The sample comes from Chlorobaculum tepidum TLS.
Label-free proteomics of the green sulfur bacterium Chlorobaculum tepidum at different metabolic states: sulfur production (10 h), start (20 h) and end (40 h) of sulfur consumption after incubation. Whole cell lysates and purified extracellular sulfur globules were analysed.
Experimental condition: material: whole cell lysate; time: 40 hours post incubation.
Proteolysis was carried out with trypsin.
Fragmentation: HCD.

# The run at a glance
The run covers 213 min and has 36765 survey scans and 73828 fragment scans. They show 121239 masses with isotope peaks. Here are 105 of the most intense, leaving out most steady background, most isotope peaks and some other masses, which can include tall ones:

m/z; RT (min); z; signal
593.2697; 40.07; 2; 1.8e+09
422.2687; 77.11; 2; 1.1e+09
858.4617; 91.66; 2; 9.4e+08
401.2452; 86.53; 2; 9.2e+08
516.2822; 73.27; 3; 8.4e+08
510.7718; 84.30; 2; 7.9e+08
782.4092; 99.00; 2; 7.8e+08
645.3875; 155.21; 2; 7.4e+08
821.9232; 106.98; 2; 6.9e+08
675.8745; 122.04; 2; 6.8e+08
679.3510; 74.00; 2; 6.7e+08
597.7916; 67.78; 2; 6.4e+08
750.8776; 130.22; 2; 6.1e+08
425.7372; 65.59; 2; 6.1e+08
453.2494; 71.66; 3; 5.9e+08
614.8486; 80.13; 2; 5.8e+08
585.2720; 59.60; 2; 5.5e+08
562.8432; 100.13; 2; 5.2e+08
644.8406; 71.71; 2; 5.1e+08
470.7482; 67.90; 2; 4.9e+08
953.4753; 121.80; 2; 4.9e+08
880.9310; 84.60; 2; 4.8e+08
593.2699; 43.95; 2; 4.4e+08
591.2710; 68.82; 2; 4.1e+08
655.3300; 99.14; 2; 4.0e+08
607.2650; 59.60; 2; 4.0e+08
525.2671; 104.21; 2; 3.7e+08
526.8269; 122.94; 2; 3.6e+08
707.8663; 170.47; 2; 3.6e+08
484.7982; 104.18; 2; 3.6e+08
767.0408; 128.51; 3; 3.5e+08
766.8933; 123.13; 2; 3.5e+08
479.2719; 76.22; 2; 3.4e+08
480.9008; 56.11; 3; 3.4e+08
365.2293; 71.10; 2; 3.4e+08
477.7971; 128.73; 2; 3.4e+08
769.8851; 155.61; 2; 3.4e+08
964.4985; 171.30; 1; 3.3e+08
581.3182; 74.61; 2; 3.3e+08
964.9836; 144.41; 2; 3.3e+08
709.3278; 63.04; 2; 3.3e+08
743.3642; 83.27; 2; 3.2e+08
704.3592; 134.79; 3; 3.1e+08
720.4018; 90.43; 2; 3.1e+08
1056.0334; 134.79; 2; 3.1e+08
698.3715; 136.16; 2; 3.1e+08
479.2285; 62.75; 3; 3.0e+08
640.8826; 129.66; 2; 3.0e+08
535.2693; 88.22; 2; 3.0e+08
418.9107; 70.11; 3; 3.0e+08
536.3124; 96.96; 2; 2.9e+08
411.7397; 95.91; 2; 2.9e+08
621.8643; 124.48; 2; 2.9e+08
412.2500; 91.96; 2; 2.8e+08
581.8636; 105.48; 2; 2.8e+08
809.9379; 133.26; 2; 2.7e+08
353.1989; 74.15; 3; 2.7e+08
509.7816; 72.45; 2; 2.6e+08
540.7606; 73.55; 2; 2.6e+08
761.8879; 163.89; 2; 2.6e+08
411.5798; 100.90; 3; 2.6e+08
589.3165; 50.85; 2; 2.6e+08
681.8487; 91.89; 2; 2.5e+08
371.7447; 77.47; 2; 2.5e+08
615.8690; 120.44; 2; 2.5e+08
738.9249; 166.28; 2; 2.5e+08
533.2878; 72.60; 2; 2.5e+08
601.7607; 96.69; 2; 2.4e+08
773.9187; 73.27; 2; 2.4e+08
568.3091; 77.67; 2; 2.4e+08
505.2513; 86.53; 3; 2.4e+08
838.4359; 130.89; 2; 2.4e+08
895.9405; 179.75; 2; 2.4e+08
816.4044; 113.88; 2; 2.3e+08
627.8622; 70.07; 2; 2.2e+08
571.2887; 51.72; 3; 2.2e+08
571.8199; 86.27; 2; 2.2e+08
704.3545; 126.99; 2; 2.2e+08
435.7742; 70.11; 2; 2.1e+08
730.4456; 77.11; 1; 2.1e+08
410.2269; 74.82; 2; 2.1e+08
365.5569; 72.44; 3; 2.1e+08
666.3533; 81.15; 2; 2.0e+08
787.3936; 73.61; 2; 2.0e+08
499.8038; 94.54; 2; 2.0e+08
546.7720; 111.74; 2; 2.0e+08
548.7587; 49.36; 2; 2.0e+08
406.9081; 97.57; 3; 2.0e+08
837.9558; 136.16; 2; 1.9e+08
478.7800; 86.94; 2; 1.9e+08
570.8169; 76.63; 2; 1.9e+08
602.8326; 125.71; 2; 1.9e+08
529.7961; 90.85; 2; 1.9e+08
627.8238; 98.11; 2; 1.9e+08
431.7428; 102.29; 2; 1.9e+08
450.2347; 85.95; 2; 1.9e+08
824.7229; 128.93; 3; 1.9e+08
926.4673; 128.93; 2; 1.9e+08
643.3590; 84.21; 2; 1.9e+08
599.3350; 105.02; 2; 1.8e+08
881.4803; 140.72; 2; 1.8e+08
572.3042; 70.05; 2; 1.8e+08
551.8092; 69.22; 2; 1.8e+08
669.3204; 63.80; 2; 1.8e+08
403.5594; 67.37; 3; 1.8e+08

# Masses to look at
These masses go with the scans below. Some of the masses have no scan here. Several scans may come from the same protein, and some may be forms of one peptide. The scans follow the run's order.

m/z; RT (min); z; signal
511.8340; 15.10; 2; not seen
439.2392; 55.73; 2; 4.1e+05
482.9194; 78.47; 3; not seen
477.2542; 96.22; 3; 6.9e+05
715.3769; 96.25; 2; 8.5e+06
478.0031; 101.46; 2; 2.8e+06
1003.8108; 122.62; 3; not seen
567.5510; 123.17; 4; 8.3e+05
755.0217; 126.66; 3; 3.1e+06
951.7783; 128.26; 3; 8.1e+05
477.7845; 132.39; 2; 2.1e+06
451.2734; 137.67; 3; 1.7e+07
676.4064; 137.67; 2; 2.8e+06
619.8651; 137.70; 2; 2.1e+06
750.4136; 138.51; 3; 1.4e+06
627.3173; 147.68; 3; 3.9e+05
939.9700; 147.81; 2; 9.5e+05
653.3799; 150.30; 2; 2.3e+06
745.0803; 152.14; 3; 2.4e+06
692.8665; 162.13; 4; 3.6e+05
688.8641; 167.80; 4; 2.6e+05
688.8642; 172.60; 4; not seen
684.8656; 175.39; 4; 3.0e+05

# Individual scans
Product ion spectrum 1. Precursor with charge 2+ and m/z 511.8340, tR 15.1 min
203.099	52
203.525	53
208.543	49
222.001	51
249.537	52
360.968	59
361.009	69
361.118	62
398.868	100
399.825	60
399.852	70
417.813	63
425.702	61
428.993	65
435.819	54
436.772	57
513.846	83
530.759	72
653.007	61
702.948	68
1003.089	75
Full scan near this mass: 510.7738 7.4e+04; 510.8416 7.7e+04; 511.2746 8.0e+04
First choice: not identified

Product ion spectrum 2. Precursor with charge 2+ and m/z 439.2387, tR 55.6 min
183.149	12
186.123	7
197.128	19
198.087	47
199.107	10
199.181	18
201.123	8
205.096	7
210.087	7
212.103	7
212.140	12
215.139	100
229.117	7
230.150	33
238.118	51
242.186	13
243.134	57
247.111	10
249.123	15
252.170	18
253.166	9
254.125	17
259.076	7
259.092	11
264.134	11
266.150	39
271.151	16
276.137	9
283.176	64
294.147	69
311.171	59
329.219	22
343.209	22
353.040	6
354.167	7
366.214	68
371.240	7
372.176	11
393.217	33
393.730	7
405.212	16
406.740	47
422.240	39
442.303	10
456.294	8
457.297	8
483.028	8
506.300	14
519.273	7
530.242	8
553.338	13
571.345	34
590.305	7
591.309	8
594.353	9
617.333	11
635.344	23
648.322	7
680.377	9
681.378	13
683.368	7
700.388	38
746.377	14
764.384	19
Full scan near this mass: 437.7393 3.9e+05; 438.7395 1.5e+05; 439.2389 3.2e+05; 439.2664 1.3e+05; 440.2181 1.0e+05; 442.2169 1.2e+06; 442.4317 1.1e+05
First choice: LEEIVM(ox)K - 99%
Protein: Nicotinate-nucleotide--dimethylbenzimidazole phosphoribosyltransferase (cobT, Q8KDU8)
Explained peaks: a2+ = 215.139; y2+ = 294.147; b2+ = 243.134; y6-CH4SO+ = 700.388; y5-CH4SO+ = 571.345; y2-CH4SO+ = 230.150; y3+ = 393.217; y5+ = 635.344; y3-CH4SO+ = 329.219; y6+ = 764.384; y6-H2O+ = 746.377; y4+ = 506.300; y5-H2O+ = 617.333; b3+ = 372.176; y4-CH4SO+ = 442.303; y2-H2O+ = 276.137; b3-H2O+ = 354.167

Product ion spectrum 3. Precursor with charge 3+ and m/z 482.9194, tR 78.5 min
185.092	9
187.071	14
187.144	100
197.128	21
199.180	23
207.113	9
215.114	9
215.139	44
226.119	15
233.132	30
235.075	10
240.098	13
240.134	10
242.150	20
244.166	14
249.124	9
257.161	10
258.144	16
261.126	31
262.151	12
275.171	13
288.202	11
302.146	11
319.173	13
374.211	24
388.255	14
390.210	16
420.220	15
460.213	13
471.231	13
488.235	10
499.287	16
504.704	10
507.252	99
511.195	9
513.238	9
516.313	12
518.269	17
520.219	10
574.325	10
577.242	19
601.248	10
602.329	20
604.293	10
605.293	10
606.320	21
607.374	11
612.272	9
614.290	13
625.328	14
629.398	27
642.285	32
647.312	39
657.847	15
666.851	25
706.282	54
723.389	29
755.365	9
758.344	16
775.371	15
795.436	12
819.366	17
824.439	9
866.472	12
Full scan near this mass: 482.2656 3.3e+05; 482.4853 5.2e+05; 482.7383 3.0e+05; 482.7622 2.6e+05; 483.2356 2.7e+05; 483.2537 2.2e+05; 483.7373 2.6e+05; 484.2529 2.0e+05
First choice: M(ox)ILLSPQEQQSR as its M+1 isotope - 99%
Protein: 3-deoxy-D-manno-octulosonate 8-phosphate phosphatase KdsC (CT0824, Q8KE66)
Explained peaks: y5+ = 647.312; b2+ = 261.126; a2+ = 233.132; b3+ = 374.211; b2-CH4SO+ = 197.128; y4+ = 518.269; y6-NH3+ = 758.344; y3+ = 390.210; y6+ = 775.371; y2+ = 262.151; b5+ = 574.325

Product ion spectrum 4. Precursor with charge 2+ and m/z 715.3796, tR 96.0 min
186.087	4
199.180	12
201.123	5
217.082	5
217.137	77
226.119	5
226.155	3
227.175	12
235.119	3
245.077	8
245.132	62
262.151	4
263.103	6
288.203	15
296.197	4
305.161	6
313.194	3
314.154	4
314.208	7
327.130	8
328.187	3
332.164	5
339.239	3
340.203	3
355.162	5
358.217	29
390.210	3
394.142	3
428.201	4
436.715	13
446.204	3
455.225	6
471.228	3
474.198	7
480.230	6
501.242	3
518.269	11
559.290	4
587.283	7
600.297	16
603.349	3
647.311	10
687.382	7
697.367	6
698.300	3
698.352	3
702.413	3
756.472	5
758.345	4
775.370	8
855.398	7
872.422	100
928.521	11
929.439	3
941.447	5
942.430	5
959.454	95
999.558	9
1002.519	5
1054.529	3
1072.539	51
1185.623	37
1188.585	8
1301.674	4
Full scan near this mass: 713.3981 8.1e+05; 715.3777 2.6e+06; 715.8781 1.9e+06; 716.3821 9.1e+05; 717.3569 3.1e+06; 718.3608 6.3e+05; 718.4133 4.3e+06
First choice: MILLSPQEQQSR - 99%
Protein: 3-deoxy-D-manno-octulosonate 8-phosphate phosphatase KdsC (CT0824, Q8KE66)
Explained peaks: y7+ = 872.422; y8+ = 959.454; a2+ = 217.137; b2+ = 245.132; y9+ = 1072.539; y10+ = 1185.623; b3+ = 358.217; y7++ = 436.715; internal-IL = 227.175; internal-IL-CO = 199.180; y4+ = 518.269; y5+ = 647.311; y6+ = 775.370; internal-LLS = 314.208; y7-NH3+ = 855.398; y8++ = 480.230; internal-LS = 201.123; internal-PQE = 355.162; internal-PQ = 226.119; y8-NH3+ = 942.430; y8-H2O+ = 941.447; y2+ = 262.151; internal-LLS-H2O = 296.197; y6-NH3+ = 758.345; y7-NH3++ = 428.201; y8-H2O++ = 471.228; y3+ = 390.210; y9-H2O+ = 1054.529; y4-NH3+ = 501.242; b3-H2O+ = 340.203

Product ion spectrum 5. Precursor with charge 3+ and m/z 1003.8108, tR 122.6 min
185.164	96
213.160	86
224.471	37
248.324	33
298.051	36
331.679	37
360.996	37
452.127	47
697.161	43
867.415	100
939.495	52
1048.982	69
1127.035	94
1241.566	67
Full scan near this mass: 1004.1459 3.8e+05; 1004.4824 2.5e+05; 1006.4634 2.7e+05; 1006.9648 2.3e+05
First choice: LVLSDNDGVFTDNGVYYSERGEEFKR - 60%
Protein: 3-deoxy-D-manno-octulosonate 8-phosphate phosphatase KdsC (CT0824, Q8KE66), if the peptide is right
Explained peaks: y14++ = 867.415; a2+ = 185.164; y19++ = 1127.035; b2+ = 213.160; y17++ = 1048.982; y21++ = 1241.566

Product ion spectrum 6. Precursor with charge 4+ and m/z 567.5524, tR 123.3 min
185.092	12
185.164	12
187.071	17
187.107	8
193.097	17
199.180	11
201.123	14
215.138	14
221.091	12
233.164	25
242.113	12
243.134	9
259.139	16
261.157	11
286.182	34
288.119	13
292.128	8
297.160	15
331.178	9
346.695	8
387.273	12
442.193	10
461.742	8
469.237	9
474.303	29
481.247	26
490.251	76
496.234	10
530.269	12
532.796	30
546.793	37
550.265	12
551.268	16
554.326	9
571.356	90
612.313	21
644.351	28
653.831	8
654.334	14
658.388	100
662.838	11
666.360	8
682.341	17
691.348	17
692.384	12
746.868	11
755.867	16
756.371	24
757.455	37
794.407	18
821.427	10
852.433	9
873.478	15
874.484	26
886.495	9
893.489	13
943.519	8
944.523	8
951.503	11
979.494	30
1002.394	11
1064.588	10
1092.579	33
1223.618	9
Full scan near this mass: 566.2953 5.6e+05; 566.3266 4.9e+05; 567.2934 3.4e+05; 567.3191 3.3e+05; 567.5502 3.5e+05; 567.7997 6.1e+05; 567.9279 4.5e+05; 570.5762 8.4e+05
First choice: LREHGVETGIMTGEVSPSIVR - 99%
Protein: 3-deoxy-D-manno-octulosonate 8-phosphate phosphatase KdsC (CT0824, Q8KE66)
Explained peaks: y6+ = 658.388; y5+ = 571.356; b9++ = 490.251; b10++ = 546.793; y7+ = 757.455; y5++ = 286.182; b10+ = 1092.579; b9+ = 979.494; y4+ = 474.303; b9-H2O++ = 481.247; b14++ 13C = 756.371; b11++ = 612.313; b13++ = 691.348; internal-GE = 187.071; b13-H2O++ = 682.341; b14++ = 755.867; b5++ = 297.160; internal-SI = 201.123; internal-ETG = 288.119; b6+ = 692.384; y3+ = 387.273; internal-SP = 185.092; b12++ = 662.838; a9+ = 951.503; b14-H2O++ = 746.868; a10+ = 1064.588; b7+ = 821.427; b11+ = 1223.618; y5-NH3+ = 554.326; y8+ = 886.495; b6++ = 346.695; internal-VS = 187.107; y9+ 13C = 944.523; b8++ = 461.742; y9+ = 943.519; b12-H2O++ = 653.831

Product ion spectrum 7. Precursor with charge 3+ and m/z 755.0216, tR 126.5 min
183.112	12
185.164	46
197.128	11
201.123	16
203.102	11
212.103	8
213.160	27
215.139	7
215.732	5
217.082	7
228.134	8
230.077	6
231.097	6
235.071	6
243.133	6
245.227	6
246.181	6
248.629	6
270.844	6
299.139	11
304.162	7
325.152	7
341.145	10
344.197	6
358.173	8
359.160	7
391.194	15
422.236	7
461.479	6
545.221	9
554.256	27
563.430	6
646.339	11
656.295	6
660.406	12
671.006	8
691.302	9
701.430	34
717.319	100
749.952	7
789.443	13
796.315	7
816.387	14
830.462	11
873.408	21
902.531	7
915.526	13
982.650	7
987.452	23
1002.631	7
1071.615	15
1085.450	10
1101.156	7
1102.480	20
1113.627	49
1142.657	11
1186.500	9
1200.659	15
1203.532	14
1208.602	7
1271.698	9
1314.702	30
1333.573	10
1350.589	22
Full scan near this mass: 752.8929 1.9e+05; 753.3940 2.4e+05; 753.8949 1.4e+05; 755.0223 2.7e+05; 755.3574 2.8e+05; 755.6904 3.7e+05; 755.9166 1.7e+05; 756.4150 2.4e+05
First choice: LVLSDNDGVFTDNGVYYSER - 99%
Protein: 3-deoxy-D-manno-octulosonate 8-phosphate phosphatase KdsC (CT0824, Q8KE66)
Explained peaks: y5+ = 717.319; a2+ = 185.164; b2+ = 213.160; y4+ = 554.256; y8+ = 987.452; y11+ = 1350.589; y7+ = 873.408; y9+ = 1102.480; internal-LS = 201.123; y3+ = 391.194; y10+ = 1203.532; y6+ = 816.387; internal-LS-H2O = 183.112; y9-NH3+ = 1085.450; y11-NH3+ = 1333.573; y10-NH3+ = 1186.500; y5++ = 359.160; y2+ = 304.162; internal-TD = 217.082; internal-DN = 230.077
Looks chimeric with: TEQYENLIEAGVVDPTKVTR/3 at m/z 754.73, with b2+ = 231.097; y6+ = 701.430; y8+ = 915.526; y10+ = 1071.615; y11+ = 1142.657; y12+ = 1271.698

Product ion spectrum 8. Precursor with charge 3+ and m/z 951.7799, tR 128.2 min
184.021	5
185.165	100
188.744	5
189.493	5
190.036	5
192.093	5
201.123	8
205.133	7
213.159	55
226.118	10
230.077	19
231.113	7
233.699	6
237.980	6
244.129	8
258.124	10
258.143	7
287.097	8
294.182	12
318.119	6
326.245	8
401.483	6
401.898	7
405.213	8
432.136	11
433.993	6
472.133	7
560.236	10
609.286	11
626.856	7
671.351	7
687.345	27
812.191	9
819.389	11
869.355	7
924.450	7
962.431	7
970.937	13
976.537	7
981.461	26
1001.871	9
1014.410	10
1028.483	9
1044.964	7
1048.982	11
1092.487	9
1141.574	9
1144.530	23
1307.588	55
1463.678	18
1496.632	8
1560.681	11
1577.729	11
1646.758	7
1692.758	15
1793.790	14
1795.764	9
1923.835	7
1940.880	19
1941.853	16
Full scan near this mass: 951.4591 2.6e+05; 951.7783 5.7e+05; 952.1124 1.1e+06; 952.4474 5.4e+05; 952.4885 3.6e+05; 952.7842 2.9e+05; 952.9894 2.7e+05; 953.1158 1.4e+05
Relative to scan 7, the neutral mass is about 590.27 Da heavier. Shared peaks include that scan's b2+. Moved by the same mass: that scan's y3+ to 981.461 (y8+ here), y4+ to 1144.530 (y9+ here), y5+ to 1307.588 (y10+ here), y7+ to 1463.678 (y12+ here), y8+ to 1577.729 (y13+ here).
First choice: LVLSDNDGVFTDNGVYYSERGEEFK - 99%
Protein: 3-deoxy-D-manno-octulosonate 8-phosphate phosphatase KdsC (CT0824, Q8KE66)
Explained peaks: a2+ = 185.165; b2+ = 213.159; y10+ = 1307.588; y8+ = 981.461; y9+ = 1144.530; internal-DN = 230.077; y16+ = 1940.880; y12+ = 1463.678; y14+ = 1692.758; y15+ = 1793.790; y16++ = 970.937; y2+ = 294.182; y18++ = 1048.982; y5+ = 609.286; y13+ = 1577.729; internal-SDND = 432.136; y13-NH3+ = 1560.681; internal-LS = 201.123; y3-H2O+ = 405.213; b3+ = 326.245; internal-NDG = 287.097; y16-NH3+ = 1923.835; y16-NH3++ = 962.431

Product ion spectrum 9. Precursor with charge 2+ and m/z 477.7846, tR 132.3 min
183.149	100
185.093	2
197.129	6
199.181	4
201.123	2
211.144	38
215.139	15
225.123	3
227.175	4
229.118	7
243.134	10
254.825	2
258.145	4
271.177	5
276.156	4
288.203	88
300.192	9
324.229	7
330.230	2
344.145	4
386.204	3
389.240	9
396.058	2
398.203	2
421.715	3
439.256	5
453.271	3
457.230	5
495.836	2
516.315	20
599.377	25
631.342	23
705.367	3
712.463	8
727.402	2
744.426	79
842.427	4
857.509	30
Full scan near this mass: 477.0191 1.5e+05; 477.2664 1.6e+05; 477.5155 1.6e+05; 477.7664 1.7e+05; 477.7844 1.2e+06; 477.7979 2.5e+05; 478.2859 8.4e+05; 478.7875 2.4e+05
First choice: PILDLDLR - 99%
Protein: Nicotinate-nucleotide--dimethylbenzimidazole phosphoribosyltransferase (cobT, Q8KDU8)
Explained peaks: a2+ = 183.149; y2+ = 288.203; y6+ = 744.426; b2+ = 211.144; y7+ = 857.509; y5+ = 631.342; y4+ = 516.315; b3+ = 324.229; internal-LD = 229.118; y2-NH3+ = 271.177; b4+ = 439.256; internal-LDLD = 457.230; internal-IL = 227.175; internal-DLD = 344.145; internal-IL-CO = 199.181; y3-NH3+ = 386.204; internal-LD-CO = 201.123; y6-NH3+ = 727.402

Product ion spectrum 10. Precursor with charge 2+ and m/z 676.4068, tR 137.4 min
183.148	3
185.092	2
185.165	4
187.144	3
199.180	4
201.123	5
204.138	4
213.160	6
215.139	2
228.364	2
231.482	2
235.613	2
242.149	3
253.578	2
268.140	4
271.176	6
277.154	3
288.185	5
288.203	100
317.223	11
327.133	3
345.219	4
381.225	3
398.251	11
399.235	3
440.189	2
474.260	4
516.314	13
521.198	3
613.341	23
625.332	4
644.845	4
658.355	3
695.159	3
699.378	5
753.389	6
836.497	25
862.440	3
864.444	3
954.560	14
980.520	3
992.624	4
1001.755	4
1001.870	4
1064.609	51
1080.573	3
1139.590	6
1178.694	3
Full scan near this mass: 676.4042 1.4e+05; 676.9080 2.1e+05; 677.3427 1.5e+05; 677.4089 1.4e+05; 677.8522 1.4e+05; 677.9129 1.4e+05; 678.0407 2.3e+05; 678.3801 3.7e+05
Relative to scan 9, this peptide measures about 397.24 Da heavier. Recurring here: scan 9's y2+ and y4+. Moved by the same mass: that scan's b4+ to 836.497 (b8+ here).
First choice: LGARPILDLDLR - 90%
Protein: Nicotinate-nucleotide--dimethylbenzimidazole phosphoribosyltransferase (cobT, Q8KDU8)
Explained peaks: y2+ = 288.203; b10+ = 1064.609; b8+ = 836.497; y8+ = 954.560; y4+ = 516.314; b4+ = 398.251; y2-NH3+ = 271.176; b4-NH3+ = 381.225; b3+ = 242.149

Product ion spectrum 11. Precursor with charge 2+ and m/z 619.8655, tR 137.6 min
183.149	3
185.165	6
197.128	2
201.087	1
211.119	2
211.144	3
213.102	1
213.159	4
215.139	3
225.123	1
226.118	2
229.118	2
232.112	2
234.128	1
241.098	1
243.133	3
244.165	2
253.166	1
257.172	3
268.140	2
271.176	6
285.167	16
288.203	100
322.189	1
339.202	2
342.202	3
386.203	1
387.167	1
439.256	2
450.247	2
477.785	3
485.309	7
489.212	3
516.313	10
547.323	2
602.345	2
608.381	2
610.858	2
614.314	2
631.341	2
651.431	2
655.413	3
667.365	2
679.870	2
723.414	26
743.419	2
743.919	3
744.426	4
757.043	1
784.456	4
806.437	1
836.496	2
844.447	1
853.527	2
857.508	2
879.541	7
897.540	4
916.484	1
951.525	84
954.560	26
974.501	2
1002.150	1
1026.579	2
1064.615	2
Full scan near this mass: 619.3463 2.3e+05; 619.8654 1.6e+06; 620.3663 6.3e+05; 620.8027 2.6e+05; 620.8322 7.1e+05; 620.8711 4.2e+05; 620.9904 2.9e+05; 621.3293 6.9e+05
Against scan 10, this peptide measures about 113.08 Da lighter. Shared peaks include that scan's y2+, y4+ and y8+. Shifted by that mass: scan 10's b4+ to 285.167 (b3+ here), b8+ to 723.414 (b7+ here), b10+ to 951.525 (b9+ here).
First choice: GARPILDLDLR - 99%
Protein: Nicotinate-nucleotide--dimethylbenzimidazole phosphoribosyltransferase (cobT, Q8KDU8)
Explained peaks: y2+ = 288.203; b9+ = 951.525; y8+ = 954.560; b7+ = 723.414; b3+ = 285.167; y4+ = 516.313; y2-NH3+ = 271.176; y6+ = 744.426; a3+ = 257.172; internal-PI-CO = 183.149; internal-ILD = 342.202; y8++ = 477.785; internal-PI = 211.144; b8+ = 836.496; y5-NH3+ = 614.314; b3-NH3+ = 268.140; internal-PILDLD = 667.365; y5+ = 631.341; internal-LD = 229.118; y9-NH3++ = 547.323; b6+ = 608.381; internal-PILD = 439.256; prec-H2O++ = 610.858; y7+ = 857.508; b10+ = 1064.615; y3-NH3+ = 386.203

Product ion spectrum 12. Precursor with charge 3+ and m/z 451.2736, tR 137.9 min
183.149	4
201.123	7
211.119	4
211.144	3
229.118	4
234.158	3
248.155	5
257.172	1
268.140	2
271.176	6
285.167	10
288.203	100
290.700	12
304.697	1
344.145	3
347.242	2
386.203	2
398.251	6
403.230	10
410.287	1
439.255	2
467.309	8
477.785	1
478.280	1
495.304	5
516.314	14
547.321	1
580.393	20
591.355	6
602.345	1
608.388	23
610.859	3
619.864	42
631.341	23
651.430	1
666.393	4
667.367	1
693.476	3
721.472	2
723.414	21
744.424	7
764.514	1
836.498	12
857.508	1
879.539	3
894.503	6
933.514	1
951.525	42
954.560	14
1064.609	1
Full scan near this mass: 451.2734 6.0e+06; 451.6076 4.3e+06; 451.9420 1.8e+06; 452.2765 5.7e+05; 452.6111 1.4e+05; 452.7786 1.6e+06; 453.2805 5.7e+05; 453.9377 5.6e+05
The same neutral mass as scan 10, in a different charge state. Recurring here: that scan's b4+, b8+, b10+, y2+, y4+ and y8+.
First choice: LGARPILDLDLR - 99%
Protein: Nicotinate-nucleotide--dimethylbenzimidazole phosphoribosyltransferase (cobT, Q8KDU8)
Explained peaks: y2+ = 288.203; y11++ = 619.864; y5+ = 631.341; b6+ = 608.388; a6+ = 580.393; y4+ = 516.314; y8+ = 954.560; b8+ = 836.498; internal-GAR = 285.167; y3+ = 403.230; a5+ = 467.309; y6+ = 744.424; internal-LD-CO = 201.123; y10++ = 591.355; y2-NH3+ = 271.176; b4+ = 398.251; b5++ = 248.155; b5+ = 495.304; internal-LD = 229.118; internal-PI-CO = 183.149; a7+ = 693.476; internal-DLD = 344.145; internal-PI = 211.144; y11-H2O++ = 610.859; internal-PILD = 439.255; b7+ = 721.472; y3-NH3+ = 386.203; y7+ = 857.508; internal-PILDLD = 667.367; b5-NH3+ = 478.280; y8++ = 477.785; b6++ = 304.697; b10+ = 1064.609; y9-NH3++ = 547.321

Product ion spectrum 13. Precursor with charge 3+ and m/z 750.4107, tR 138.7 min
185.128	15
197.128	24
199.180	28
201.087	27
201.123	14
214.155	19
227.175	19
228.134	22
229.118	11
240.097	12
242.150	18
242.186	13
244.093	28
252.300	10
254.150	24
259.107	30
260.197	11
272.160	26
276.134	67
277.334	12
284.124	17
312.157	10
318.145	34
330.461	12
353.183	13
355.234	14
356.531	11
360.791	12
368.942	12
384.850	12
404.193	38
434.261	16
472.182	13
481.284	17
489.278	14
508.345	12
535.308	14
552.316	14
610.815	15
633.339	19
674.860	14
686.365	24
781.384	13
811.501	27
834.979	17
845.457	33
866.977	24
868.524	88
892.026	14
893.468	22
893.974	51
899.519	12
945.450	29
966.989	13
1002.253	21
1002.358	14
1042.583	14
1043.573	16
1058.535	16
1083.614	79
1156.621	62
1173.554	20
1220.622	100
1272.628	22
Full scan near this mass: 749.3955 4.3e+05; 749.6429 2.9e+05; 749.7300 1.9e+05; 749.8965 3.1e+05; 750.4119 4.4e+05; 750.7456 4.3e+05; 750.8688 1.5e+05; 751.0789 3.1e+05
First choice: FQQLLASIKPVDM(ox)NLTSTVK - 90%
Protein: Nicotinate-nucleotide--dimethylbenzimidazole phosphoribosyltransferase (cobT, Q8KDU8)
Explained peaks: y11+ = 1220.622; b2+ = 276.134; y11-CH4SO+ = 1156.621; b3+ = 404.193; b2-NH3+ = 259.107; internal-LAS = 272.160; internal-LAS-H2O = 254.150; y16++ = 866.977; y16-CH4SO++ = 834.979; y4+ = 434.261; y11++ = 610.815; y12++ = 674.860; y19-H2O++ = 1042.583; internal-QLL = 355.234; y5+ = 535.308; internal-PVD = 312.157

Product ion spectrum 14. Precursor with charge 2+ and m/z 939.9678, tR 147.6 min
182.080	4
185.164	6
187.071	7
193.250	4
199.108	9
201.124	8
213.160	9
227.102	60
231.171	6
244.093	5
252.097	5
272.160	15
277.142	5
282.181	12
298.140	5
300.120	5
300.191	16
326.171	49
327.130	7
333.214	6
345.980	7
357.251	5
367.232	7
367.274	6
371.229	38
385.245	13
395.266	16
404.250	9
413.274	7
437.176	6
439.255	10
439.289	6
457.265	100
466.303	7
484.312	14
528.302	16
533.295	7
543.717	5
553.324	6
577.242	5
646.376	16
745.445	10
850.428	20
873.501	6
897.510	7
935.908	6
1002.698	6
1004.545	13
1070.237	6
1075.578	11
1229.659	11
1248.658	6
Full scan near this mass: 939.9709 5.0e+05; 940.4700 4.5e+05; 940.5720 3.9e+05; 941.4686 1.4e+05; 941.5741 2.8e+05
First choice: LGEGTGAAM(ox)AMQVIEASVK - 90%
Protein: Nicotinate-nucleotide--dimethylbenzimidazole phosphoribosyltransferase (cobT, Q8KDU8)
Explained peaks: y6+ = 646.376; a3+ = 272.160; y9+ = 1004.545; y10+ = 1075.578; y12-CH4SO+ = 1229.659; y7+ = 745.445; y4+ = 404.250; y5+ = 533.295; y8+ = 873.501; y3+ = 333.214

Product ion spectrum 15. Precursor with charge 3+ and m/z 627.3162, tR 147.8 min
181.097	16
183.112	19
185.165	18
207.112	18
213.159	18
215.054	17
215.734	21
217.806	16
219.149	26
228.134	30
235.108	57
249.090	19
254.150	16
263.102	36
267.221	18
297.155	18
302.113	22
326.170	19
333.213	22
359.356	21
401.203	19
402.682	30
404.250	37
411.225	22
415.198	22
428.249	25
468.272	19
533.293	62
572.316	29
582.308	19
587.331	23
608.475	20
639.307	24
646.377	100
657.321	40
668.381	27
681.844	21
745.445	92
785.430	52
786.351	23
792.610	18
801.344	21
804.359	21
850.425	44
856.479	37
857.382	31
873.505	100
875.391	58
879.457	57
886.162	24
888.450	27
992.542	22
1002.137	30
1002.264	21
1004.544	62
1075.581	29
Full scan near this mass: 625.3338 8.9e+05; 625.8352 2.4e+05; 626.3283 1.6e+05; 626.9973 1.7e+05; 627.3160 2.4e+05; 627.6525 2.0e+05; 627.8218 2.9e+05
First choice: LGEGTGAAM(ox)AMQVIEASVK as its M+1 isotope - 99%
Protein: Nicotinate-nucleotide--dimethylbenzimidazole phosphoribosyltransferase (cobT, Q8KDU8)
Explained peaks: y6+ = 646.377; y8+ = 873.505; y7+ = 745.445; y9+ = 1004.544; y5+ = 533.293; b10+ = 875.391; b8+ = 657.321; y4+ = 404.250; y8-NH3+ = 856.479; b10-H2O+ = 857.382; internal-QV = 228.134; y10+ = 1075.581; y8-H2O++ = 428.249; b8-H2O+ = 639.307; b9-H2O+ = 786.351; y3+ = 333.213; b9+ = 804.359; internal-IEAS = 401.203; internal-VI = 213.159; internal-VI-CO = 185.165

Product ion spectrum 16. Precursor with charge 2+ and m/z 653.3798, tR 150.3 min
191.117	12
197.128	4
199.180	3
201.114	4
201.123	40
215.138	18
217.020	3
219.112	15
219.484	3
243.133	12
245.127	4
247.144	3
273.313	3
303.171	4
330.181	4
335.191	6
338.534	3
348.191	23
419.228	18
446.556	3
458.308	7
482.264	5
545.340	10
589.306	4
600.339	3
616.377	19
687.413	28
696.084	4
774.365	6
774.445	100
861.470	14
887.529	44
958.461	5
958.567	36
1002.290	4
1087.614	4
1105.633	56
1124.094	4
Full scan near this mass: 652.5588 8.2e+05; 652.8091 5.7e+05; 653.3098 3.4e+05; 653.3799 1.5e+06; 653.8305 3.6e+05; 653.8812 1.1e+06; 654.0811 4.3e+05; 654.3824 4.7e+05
First choice: TVFAISAASGLLR - 99%
Protein: YecA family protein (CT2274, Q8KA93)
Explained peaks: y8+ = 774.445; y11+ = 1105.633; y9+ = 887.529; b2+ = 201.123; y10+ = 958.567; y7+ = 687.413; b3+ = 348.191; y6+ = 616.377; b4+ = 419.228; internal-FA = 219.112; internal-FA-CO = 191.117; y5+ = 545.340; y4+ = 458.308; b3-H2O+ = 330.181; y11-H2O+ = 1087.614; internal-VF = 247.144

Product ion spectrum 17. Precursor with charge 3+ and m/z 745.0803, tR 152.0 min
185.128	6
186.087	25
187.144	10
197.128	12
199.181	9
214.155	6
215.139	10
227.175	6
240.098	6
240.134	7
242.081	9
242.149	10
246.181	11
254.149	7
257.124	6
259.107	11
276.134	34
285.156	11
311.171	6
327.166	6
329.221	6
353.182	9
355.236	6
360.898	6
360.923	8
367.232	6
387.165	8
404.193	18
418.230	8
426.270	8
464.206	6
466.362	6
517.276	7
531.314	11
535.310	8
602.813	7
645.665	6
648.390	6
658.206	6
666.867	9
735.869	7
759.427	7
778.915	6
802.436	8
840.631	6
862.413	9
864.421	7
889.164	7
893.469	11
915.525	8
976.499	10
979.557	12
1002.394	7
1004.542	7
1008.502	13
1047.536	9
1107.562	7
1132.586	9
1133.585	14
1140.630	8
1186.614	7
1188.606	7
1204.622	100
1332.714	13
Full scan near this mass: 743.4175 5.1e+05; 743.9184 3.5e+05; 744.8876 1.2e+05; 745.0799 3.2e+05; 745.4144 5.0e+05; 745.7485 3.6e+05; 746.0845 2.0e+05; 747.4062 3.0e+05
Against scan 13, this peptide measures about 15.99 Da lighter. Recurring here: scan 13's b2+, b3+ and y5+. Moved by the same mass, divided by the ion's charge: scan 13's y11+ to 1204.622, y11++ to 602.813, y12++ to 666.867.
First choice: FQQLLASIKPVDMNLTSTVK - 99%
Protein: Nicotinate-nucleotide--dimethylbenzimidazole phosphoribosyltransferase (cobT, Q8KDU8)
Explained peaks: y11+ = 1204.622; b2+ = 276.134; b3+ = 404.193; y12+ = 1332.714; y9+ = 1008.502; internal-PV = 197.128; y18++ = 979.557; y2+ = 246.181; y8+ = 893.469; b2-NH3+ = 259.107; internal-QL = 242.149; internal-LT-CO = 187.144; internal-LT = 215.139; y12++ = 666.867; internal-LL-CO = 199.181; y17++ = 915.525; internal-QLLA = 426.270; y15++ = 802.436; y5+ = 535.310; b3-NH3+ = 387.165; y11++ = 602.813; b4+ = 517.276; y10+ = 1107.562; y11-H2O+ = 1186.614; internal-QL-CO = 214.155; y6+ = 648.390; internal-LL = 227.175; internal-LA = 185.128; y3-H2O+ = 329.221; internal-QLL = 355.236; internal-QQ = 257.124
Looks chimeric with: ANVAEVM(ox)NIIGDVK/2 at m/z 744.89, with b2+ = 186.087; b3+ = 285.156; y4+ = 418.230; y5+ = 531.314; y9+ = 1004.542; y10+ = 1133.585

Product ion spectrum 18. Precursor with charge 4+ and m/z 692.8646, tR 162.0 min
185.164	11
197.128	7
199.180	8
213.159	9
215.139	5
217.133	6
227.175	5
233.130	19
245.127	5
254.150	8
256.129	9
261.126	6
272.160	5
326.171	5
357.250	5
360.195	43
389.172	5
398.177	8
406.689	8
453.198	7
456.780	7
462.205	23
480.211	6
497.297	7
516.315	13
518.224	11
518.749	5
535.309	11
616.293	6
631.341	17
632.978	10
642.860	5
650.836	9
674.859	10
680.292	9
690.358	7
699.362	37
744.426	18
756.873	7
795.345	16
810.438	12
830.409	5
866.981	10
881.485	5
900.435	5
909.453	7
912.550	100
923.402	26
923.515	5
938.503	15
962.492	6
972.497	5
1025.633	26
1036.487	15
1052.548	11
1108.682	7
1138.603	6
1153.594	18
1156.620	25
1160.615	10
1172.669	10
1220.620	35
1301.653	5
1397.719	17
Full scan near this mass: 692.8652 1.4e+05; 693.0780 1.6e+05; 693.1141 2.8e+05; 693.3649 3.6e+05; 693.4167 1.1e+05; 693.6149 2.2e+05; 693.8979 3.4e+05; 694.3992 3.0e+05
Relative to scan 13, the neutral mass is about 519.22 Da heavier. Shared peaks include that scan's y5+, y12++ and y16++. Moved by the same mass: that scan's b2+ to 795.345 (b6+ here), b3+ to 923.402 (b7+ here).
First choice: M(ox)TDRFQQLLASIKPVDM(ox)NLTSTVK - 90%
Protein: Nicotinate-nucleotide--dimethylbenzimidazole phosphoribosyltransferase (cobT, Q8KDU8)
Explained peaks: b10+ = 1220.620; b7+ = 923.402; y11-CH4SO+ = 1156.620; b7++ = 462.205; y7-H2O+ = 744.426; b6+ = 795.345; b8+ = 1036.487; y15++ = 810.438; y5+ = 535.309; y12++ = 674.859; y16++ = 866.981; internal-LAS-H2O = 254.150; b6++ = 398.177; b7-H2O++ = 453.198; b8++ = 518.749; internal-LAS = 272.160; y17++ = 923.515; b6-H2O++ = 389.172; y12-CH4SO++ = 642.860

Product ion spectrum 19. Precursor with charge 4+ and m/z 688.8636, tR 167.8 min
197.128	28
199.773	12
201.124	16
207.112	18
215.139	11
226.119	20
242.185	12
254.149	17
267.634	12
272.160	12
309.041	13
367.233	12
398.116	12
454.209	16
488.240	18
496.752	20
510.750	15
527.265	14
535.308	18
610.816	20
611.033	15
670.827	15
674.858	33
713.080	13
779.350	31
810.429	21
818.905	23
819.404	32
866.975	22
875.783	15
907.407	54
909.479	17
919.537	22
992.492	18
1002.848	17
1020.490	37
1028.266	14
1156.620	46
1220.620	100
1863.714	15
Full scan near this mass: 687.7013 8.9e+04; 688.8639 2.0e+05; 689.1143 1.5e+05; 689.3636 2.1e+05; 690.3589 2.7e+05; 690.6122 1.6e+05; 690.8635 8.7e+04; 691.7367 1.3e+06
Compared with scan 18, this peptide measures about 16.00 Da lighter. Recurring here: scan 18's y5+, y12++, y15++ and y16++. Shifted by that mass, divided by the ion's charge: that scan's b6+ to 779.350, b7+ to 907.407, b7++ to 454.209, b8+ to 1020.490, b8++ to 510.750.
First choice: MTDRFQQLLASIKPVDM(ox)NLTSTVK - 90%
Protein: Nicotinate-nucleotide--dimethylbenzimidazole phosphoribosyltransferase (cobT, Q8KDU8)
Explained peaks: y11+ = 1220.620; b7+ = 907.407; y11-CH4SO+ = 1156.620; b8+ = 1020.490; y12++ = 674.858; b6+ = 779.350; internal-PV = 197.128; y16++ = 866.975; y15++ = 810.429; y11++ = 610.816; y5+ = 535.308; a8+ = 992.492; internal-LAS-H2O = 254.149; y8+ = 909.479; b7++ = 454.209; internal-SI = 201.124; b8++ = 510.750; internal-LAS = 272.160; internal-IK = 242.185; internal-LT = 215.139

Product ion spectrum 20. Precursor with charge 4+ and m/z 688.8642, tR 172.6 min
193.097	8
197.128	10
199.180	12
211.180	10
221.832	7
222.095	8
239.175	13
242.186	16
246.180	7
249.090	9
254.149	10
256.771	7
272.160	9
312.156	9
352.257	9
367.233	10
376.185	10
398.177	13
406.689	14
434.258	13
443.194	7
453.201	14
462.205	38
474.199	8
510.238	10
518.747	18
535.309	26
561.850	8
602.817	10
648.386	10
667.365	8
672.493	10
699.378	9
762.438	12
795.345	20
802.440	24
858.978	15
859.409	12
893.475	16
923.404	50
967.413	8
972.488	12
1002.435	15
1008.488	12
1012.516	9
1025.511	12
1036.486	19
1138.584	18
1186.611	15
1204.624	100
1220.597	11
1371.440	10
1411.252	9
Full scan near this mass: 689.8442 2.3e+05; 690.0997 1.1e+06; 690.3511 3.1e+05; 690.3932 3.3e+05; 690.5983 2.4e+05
Relative to scan 18, this peptide measures about 16.00 Da lighter. Shared peaks include that scan's b6+, b6++, b7+, b7++, b8+, b8++ and y5+. Shifted by that mass, divided by the ion's charge: that scan's y15++ to 802.440, y16++ to 858.978.
First choice: M(ox)TDRFQQLLASIKPVDMNLTSTVK - 99%
Protein: Nicotinate-nucleotide--dimethylbenzimidazole phosphoribosyltransferase (cobT, Q8KDU8)
Explained peaks: y11+ = 1204.624; b7+ = 923.404; b7++ = 462.205; y5+ = 535.309; y15++ = 802.440; b6+ = 795.345; b8+ = 1036.486; b8++ = 518.747; internal-IK = 242.186; y8+ = 893.475; y11-H2O+ = 1186.611; y16++ = 858.978; b7-H2O++ = 453.201; y4+ = 434.258; b6++ = 398.177; b7-CH4SO+ = 859.409; y7+ = 762.438; b8-CH4SO+ = 972.488; a8+ = 1008.488; y6+ = 648.386; y11++ = 602.817; internal-PV = 197.128; internal-LAS-H2O = 254.149; b8-NH3++ = 510.238; internal-PVD = 312.156; internal-LAS = 272.160; b2+ = 249.090; internal-DMNL = 474.199; internal-PVDM = 443.194; y2+ = 246.180

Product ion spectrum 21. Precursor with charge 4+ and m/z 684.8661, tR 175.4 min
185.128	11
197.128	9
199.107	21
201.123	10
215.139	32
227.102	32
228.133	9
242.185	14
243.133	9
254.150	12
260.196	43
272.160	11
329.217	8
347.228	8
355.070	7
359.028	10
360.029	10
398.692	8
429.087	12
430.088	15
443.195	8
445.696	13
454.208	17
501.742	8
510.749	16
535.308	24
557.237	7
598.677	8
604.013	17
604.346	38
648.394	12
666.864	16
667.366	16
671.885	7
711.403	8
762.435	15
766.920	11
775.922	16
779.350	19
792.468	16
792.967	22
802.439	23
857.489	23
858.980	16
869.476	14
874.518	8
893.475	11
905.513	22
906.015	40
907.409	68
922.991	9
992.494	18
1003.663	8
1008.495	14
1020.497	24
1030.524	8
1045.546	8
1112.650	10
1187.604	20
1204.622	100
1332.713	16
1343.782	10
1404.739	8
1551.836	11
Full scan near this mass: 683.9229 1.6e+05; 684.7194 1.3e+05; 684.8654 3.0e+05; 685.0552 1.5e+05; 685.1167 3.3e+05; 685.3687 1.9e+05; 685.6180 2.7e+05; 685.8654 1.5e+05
Compared with scan 19, the neutral mass is about 15.99 Da lighter. The peaks in common include that scan's b6+, b7+, b7++, b8+, b8++ and y5+. Moved by the same mass, divided by the ion's charge: scan 19's y8+ to 893.475, y12++ to 666.864, y15++ to 802.439, y16++ to 858.980.
First choice: MTDRFQQLLASIKPVDMNLTSTVK - 99%
Protein: Nicotinate-nucleotide--dimethylbenzimidazole phosphoribosyltransferase (cobT, Q8KDU8)
Explained peaks: b10+ = 1204.622; b7+ = 907.409; internal-LT = 215.139; y5+ = 535.308; b8+ = 1020.497; y15++ = 802.439; b6+ = 779.350; a8+ = 992.494; b7++ = 454.208; y12++ 13C = 667.366; y12+ = 1332.713; y12++ = 666.864; y16++ = 858.980; b8++ = 510.749; y7+ = 762.435; internal-IK = 242.185; y9+ = 1008.495; b7-NH3++ = 445.696; internal-LAS-H2O = 254.150; y6+ = 648.394; b13++ = 766.920; internal-LA = 185.128; internal-LAS = 272.160; y8+ = 893.475; internal-SI = 201.123; internal-NL = 228.133; internal-PV = 197.128; y3+ = 347.228; b12+ = 1404.739; b8-H2O++ = 501.742; y3-H2O+ = 329.217; internal-PVDM = 443.195; internal-PVDMN = 557.237

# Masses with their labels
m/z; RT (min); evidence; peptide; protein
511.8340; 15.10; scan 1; unassigned; -
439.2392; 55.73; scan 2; LEEIVM(ox)K; cobT
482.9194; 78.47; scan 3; M(ox)ILLSPQEQQSR as its M+1 isotope; 3-deoxy-D-manno-octulosonate 8-phosphate phosphatase KdsC (Q8KE66)
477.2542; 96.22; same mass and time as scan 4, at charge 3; MILLSPQEQQSR; 3-deoxy-D-manno-octulosonate 8-phosphate phosphatase KdsC (Q8KE66)
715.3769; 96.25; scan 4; MILLSPQEQQSR; 3-deoxy-D-manno-octulosonate 8-phosphate phosphatase KdsC (Q8KE66)
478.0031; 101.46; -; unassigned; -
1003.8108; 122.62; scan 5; LVLSDNDGVFTDNGVYYSERGEEFKR (uncertain); 3-deoxy-D-manno-octulosonate 8-phosphate phosphatase KdsC (Q8KE66), if the peptide is right
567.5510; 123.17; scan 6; LREHGVETGIMTGEVSPSIVR; 3-deoxy-D-manno-octulosonate 8-phosphate phosphatase KdsC (Q8KE66)
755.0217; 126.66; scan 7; LVLSDNDGVFTDNGVYYSER; 3-deoxy-D-manno-octulosonate 8-phosphate phosphatase KdsC (Q8KE66)
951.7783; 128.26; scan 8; LVLSDNDGVFTDNGVYYSERGEEFK; 3-deoxy-D-manno-octulosonate 8-phosphate phosphatase KdsC (Q8KE66)
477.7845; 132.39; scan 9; PILDLDLR; cobT
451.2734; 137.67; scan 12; LGARPILDLDLR; cobT
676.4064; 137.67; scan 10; LGARPILDLDLR; cobT
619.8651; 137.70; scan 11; GARPILDLDLR; cobT
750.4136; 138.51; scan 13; FQQLLASIKPVDM(ox)NLTSTVK; cobT
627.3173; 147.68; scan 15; LGEGTGAAM(ox)AMQVIEASVK as its M+1 isotope; cobT
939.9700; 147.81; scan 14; LGEGTGAAM(ox)AMQVIEASVK; cobT
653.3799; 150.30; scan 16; TVFAISAASGLLR; YecA family protein (Q8KA93)
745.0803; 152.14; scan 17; FQQLLASIKPVDMNLTSTVK; cobT
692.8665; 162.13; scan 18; M(ox)TDRFQQLLASIKPVDM(ox)NLTSTVK; cobT
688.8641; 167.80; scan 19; MTDRFQQLLASIKPVDM(ox)NLTSTVK; cobT
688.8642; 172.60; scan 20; M(ox)TDRFQQLLASIKPVDMNLTSTVK; cobT
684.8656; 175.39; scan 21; MTDRFQQLLASIKPVDMNLTSTVK; cobT

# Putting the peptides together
- Scans 2, 9, 10, 11, 12, 13, 14, 15, 17, 18, 19, 20 and 21: 7 peptides of Nicotinate-nucleotide--dimethylbenzimidazole phosphoribosyltransferase (cobT, Q8KDU8). These scans cover residues 1-24, 40-46 and 305-335 of its 353 residues.
- Scans 3, 4, 6, 7 and 8: 4 peptides of 3-deoxy-D-manno-octulosonate 8-phosphate phosphatase KdsC (CT0824, Q8KE66). These scans cover residues 1-12, 18-42 and 55-75 of its 172 residues. Scan 5 may belong here too.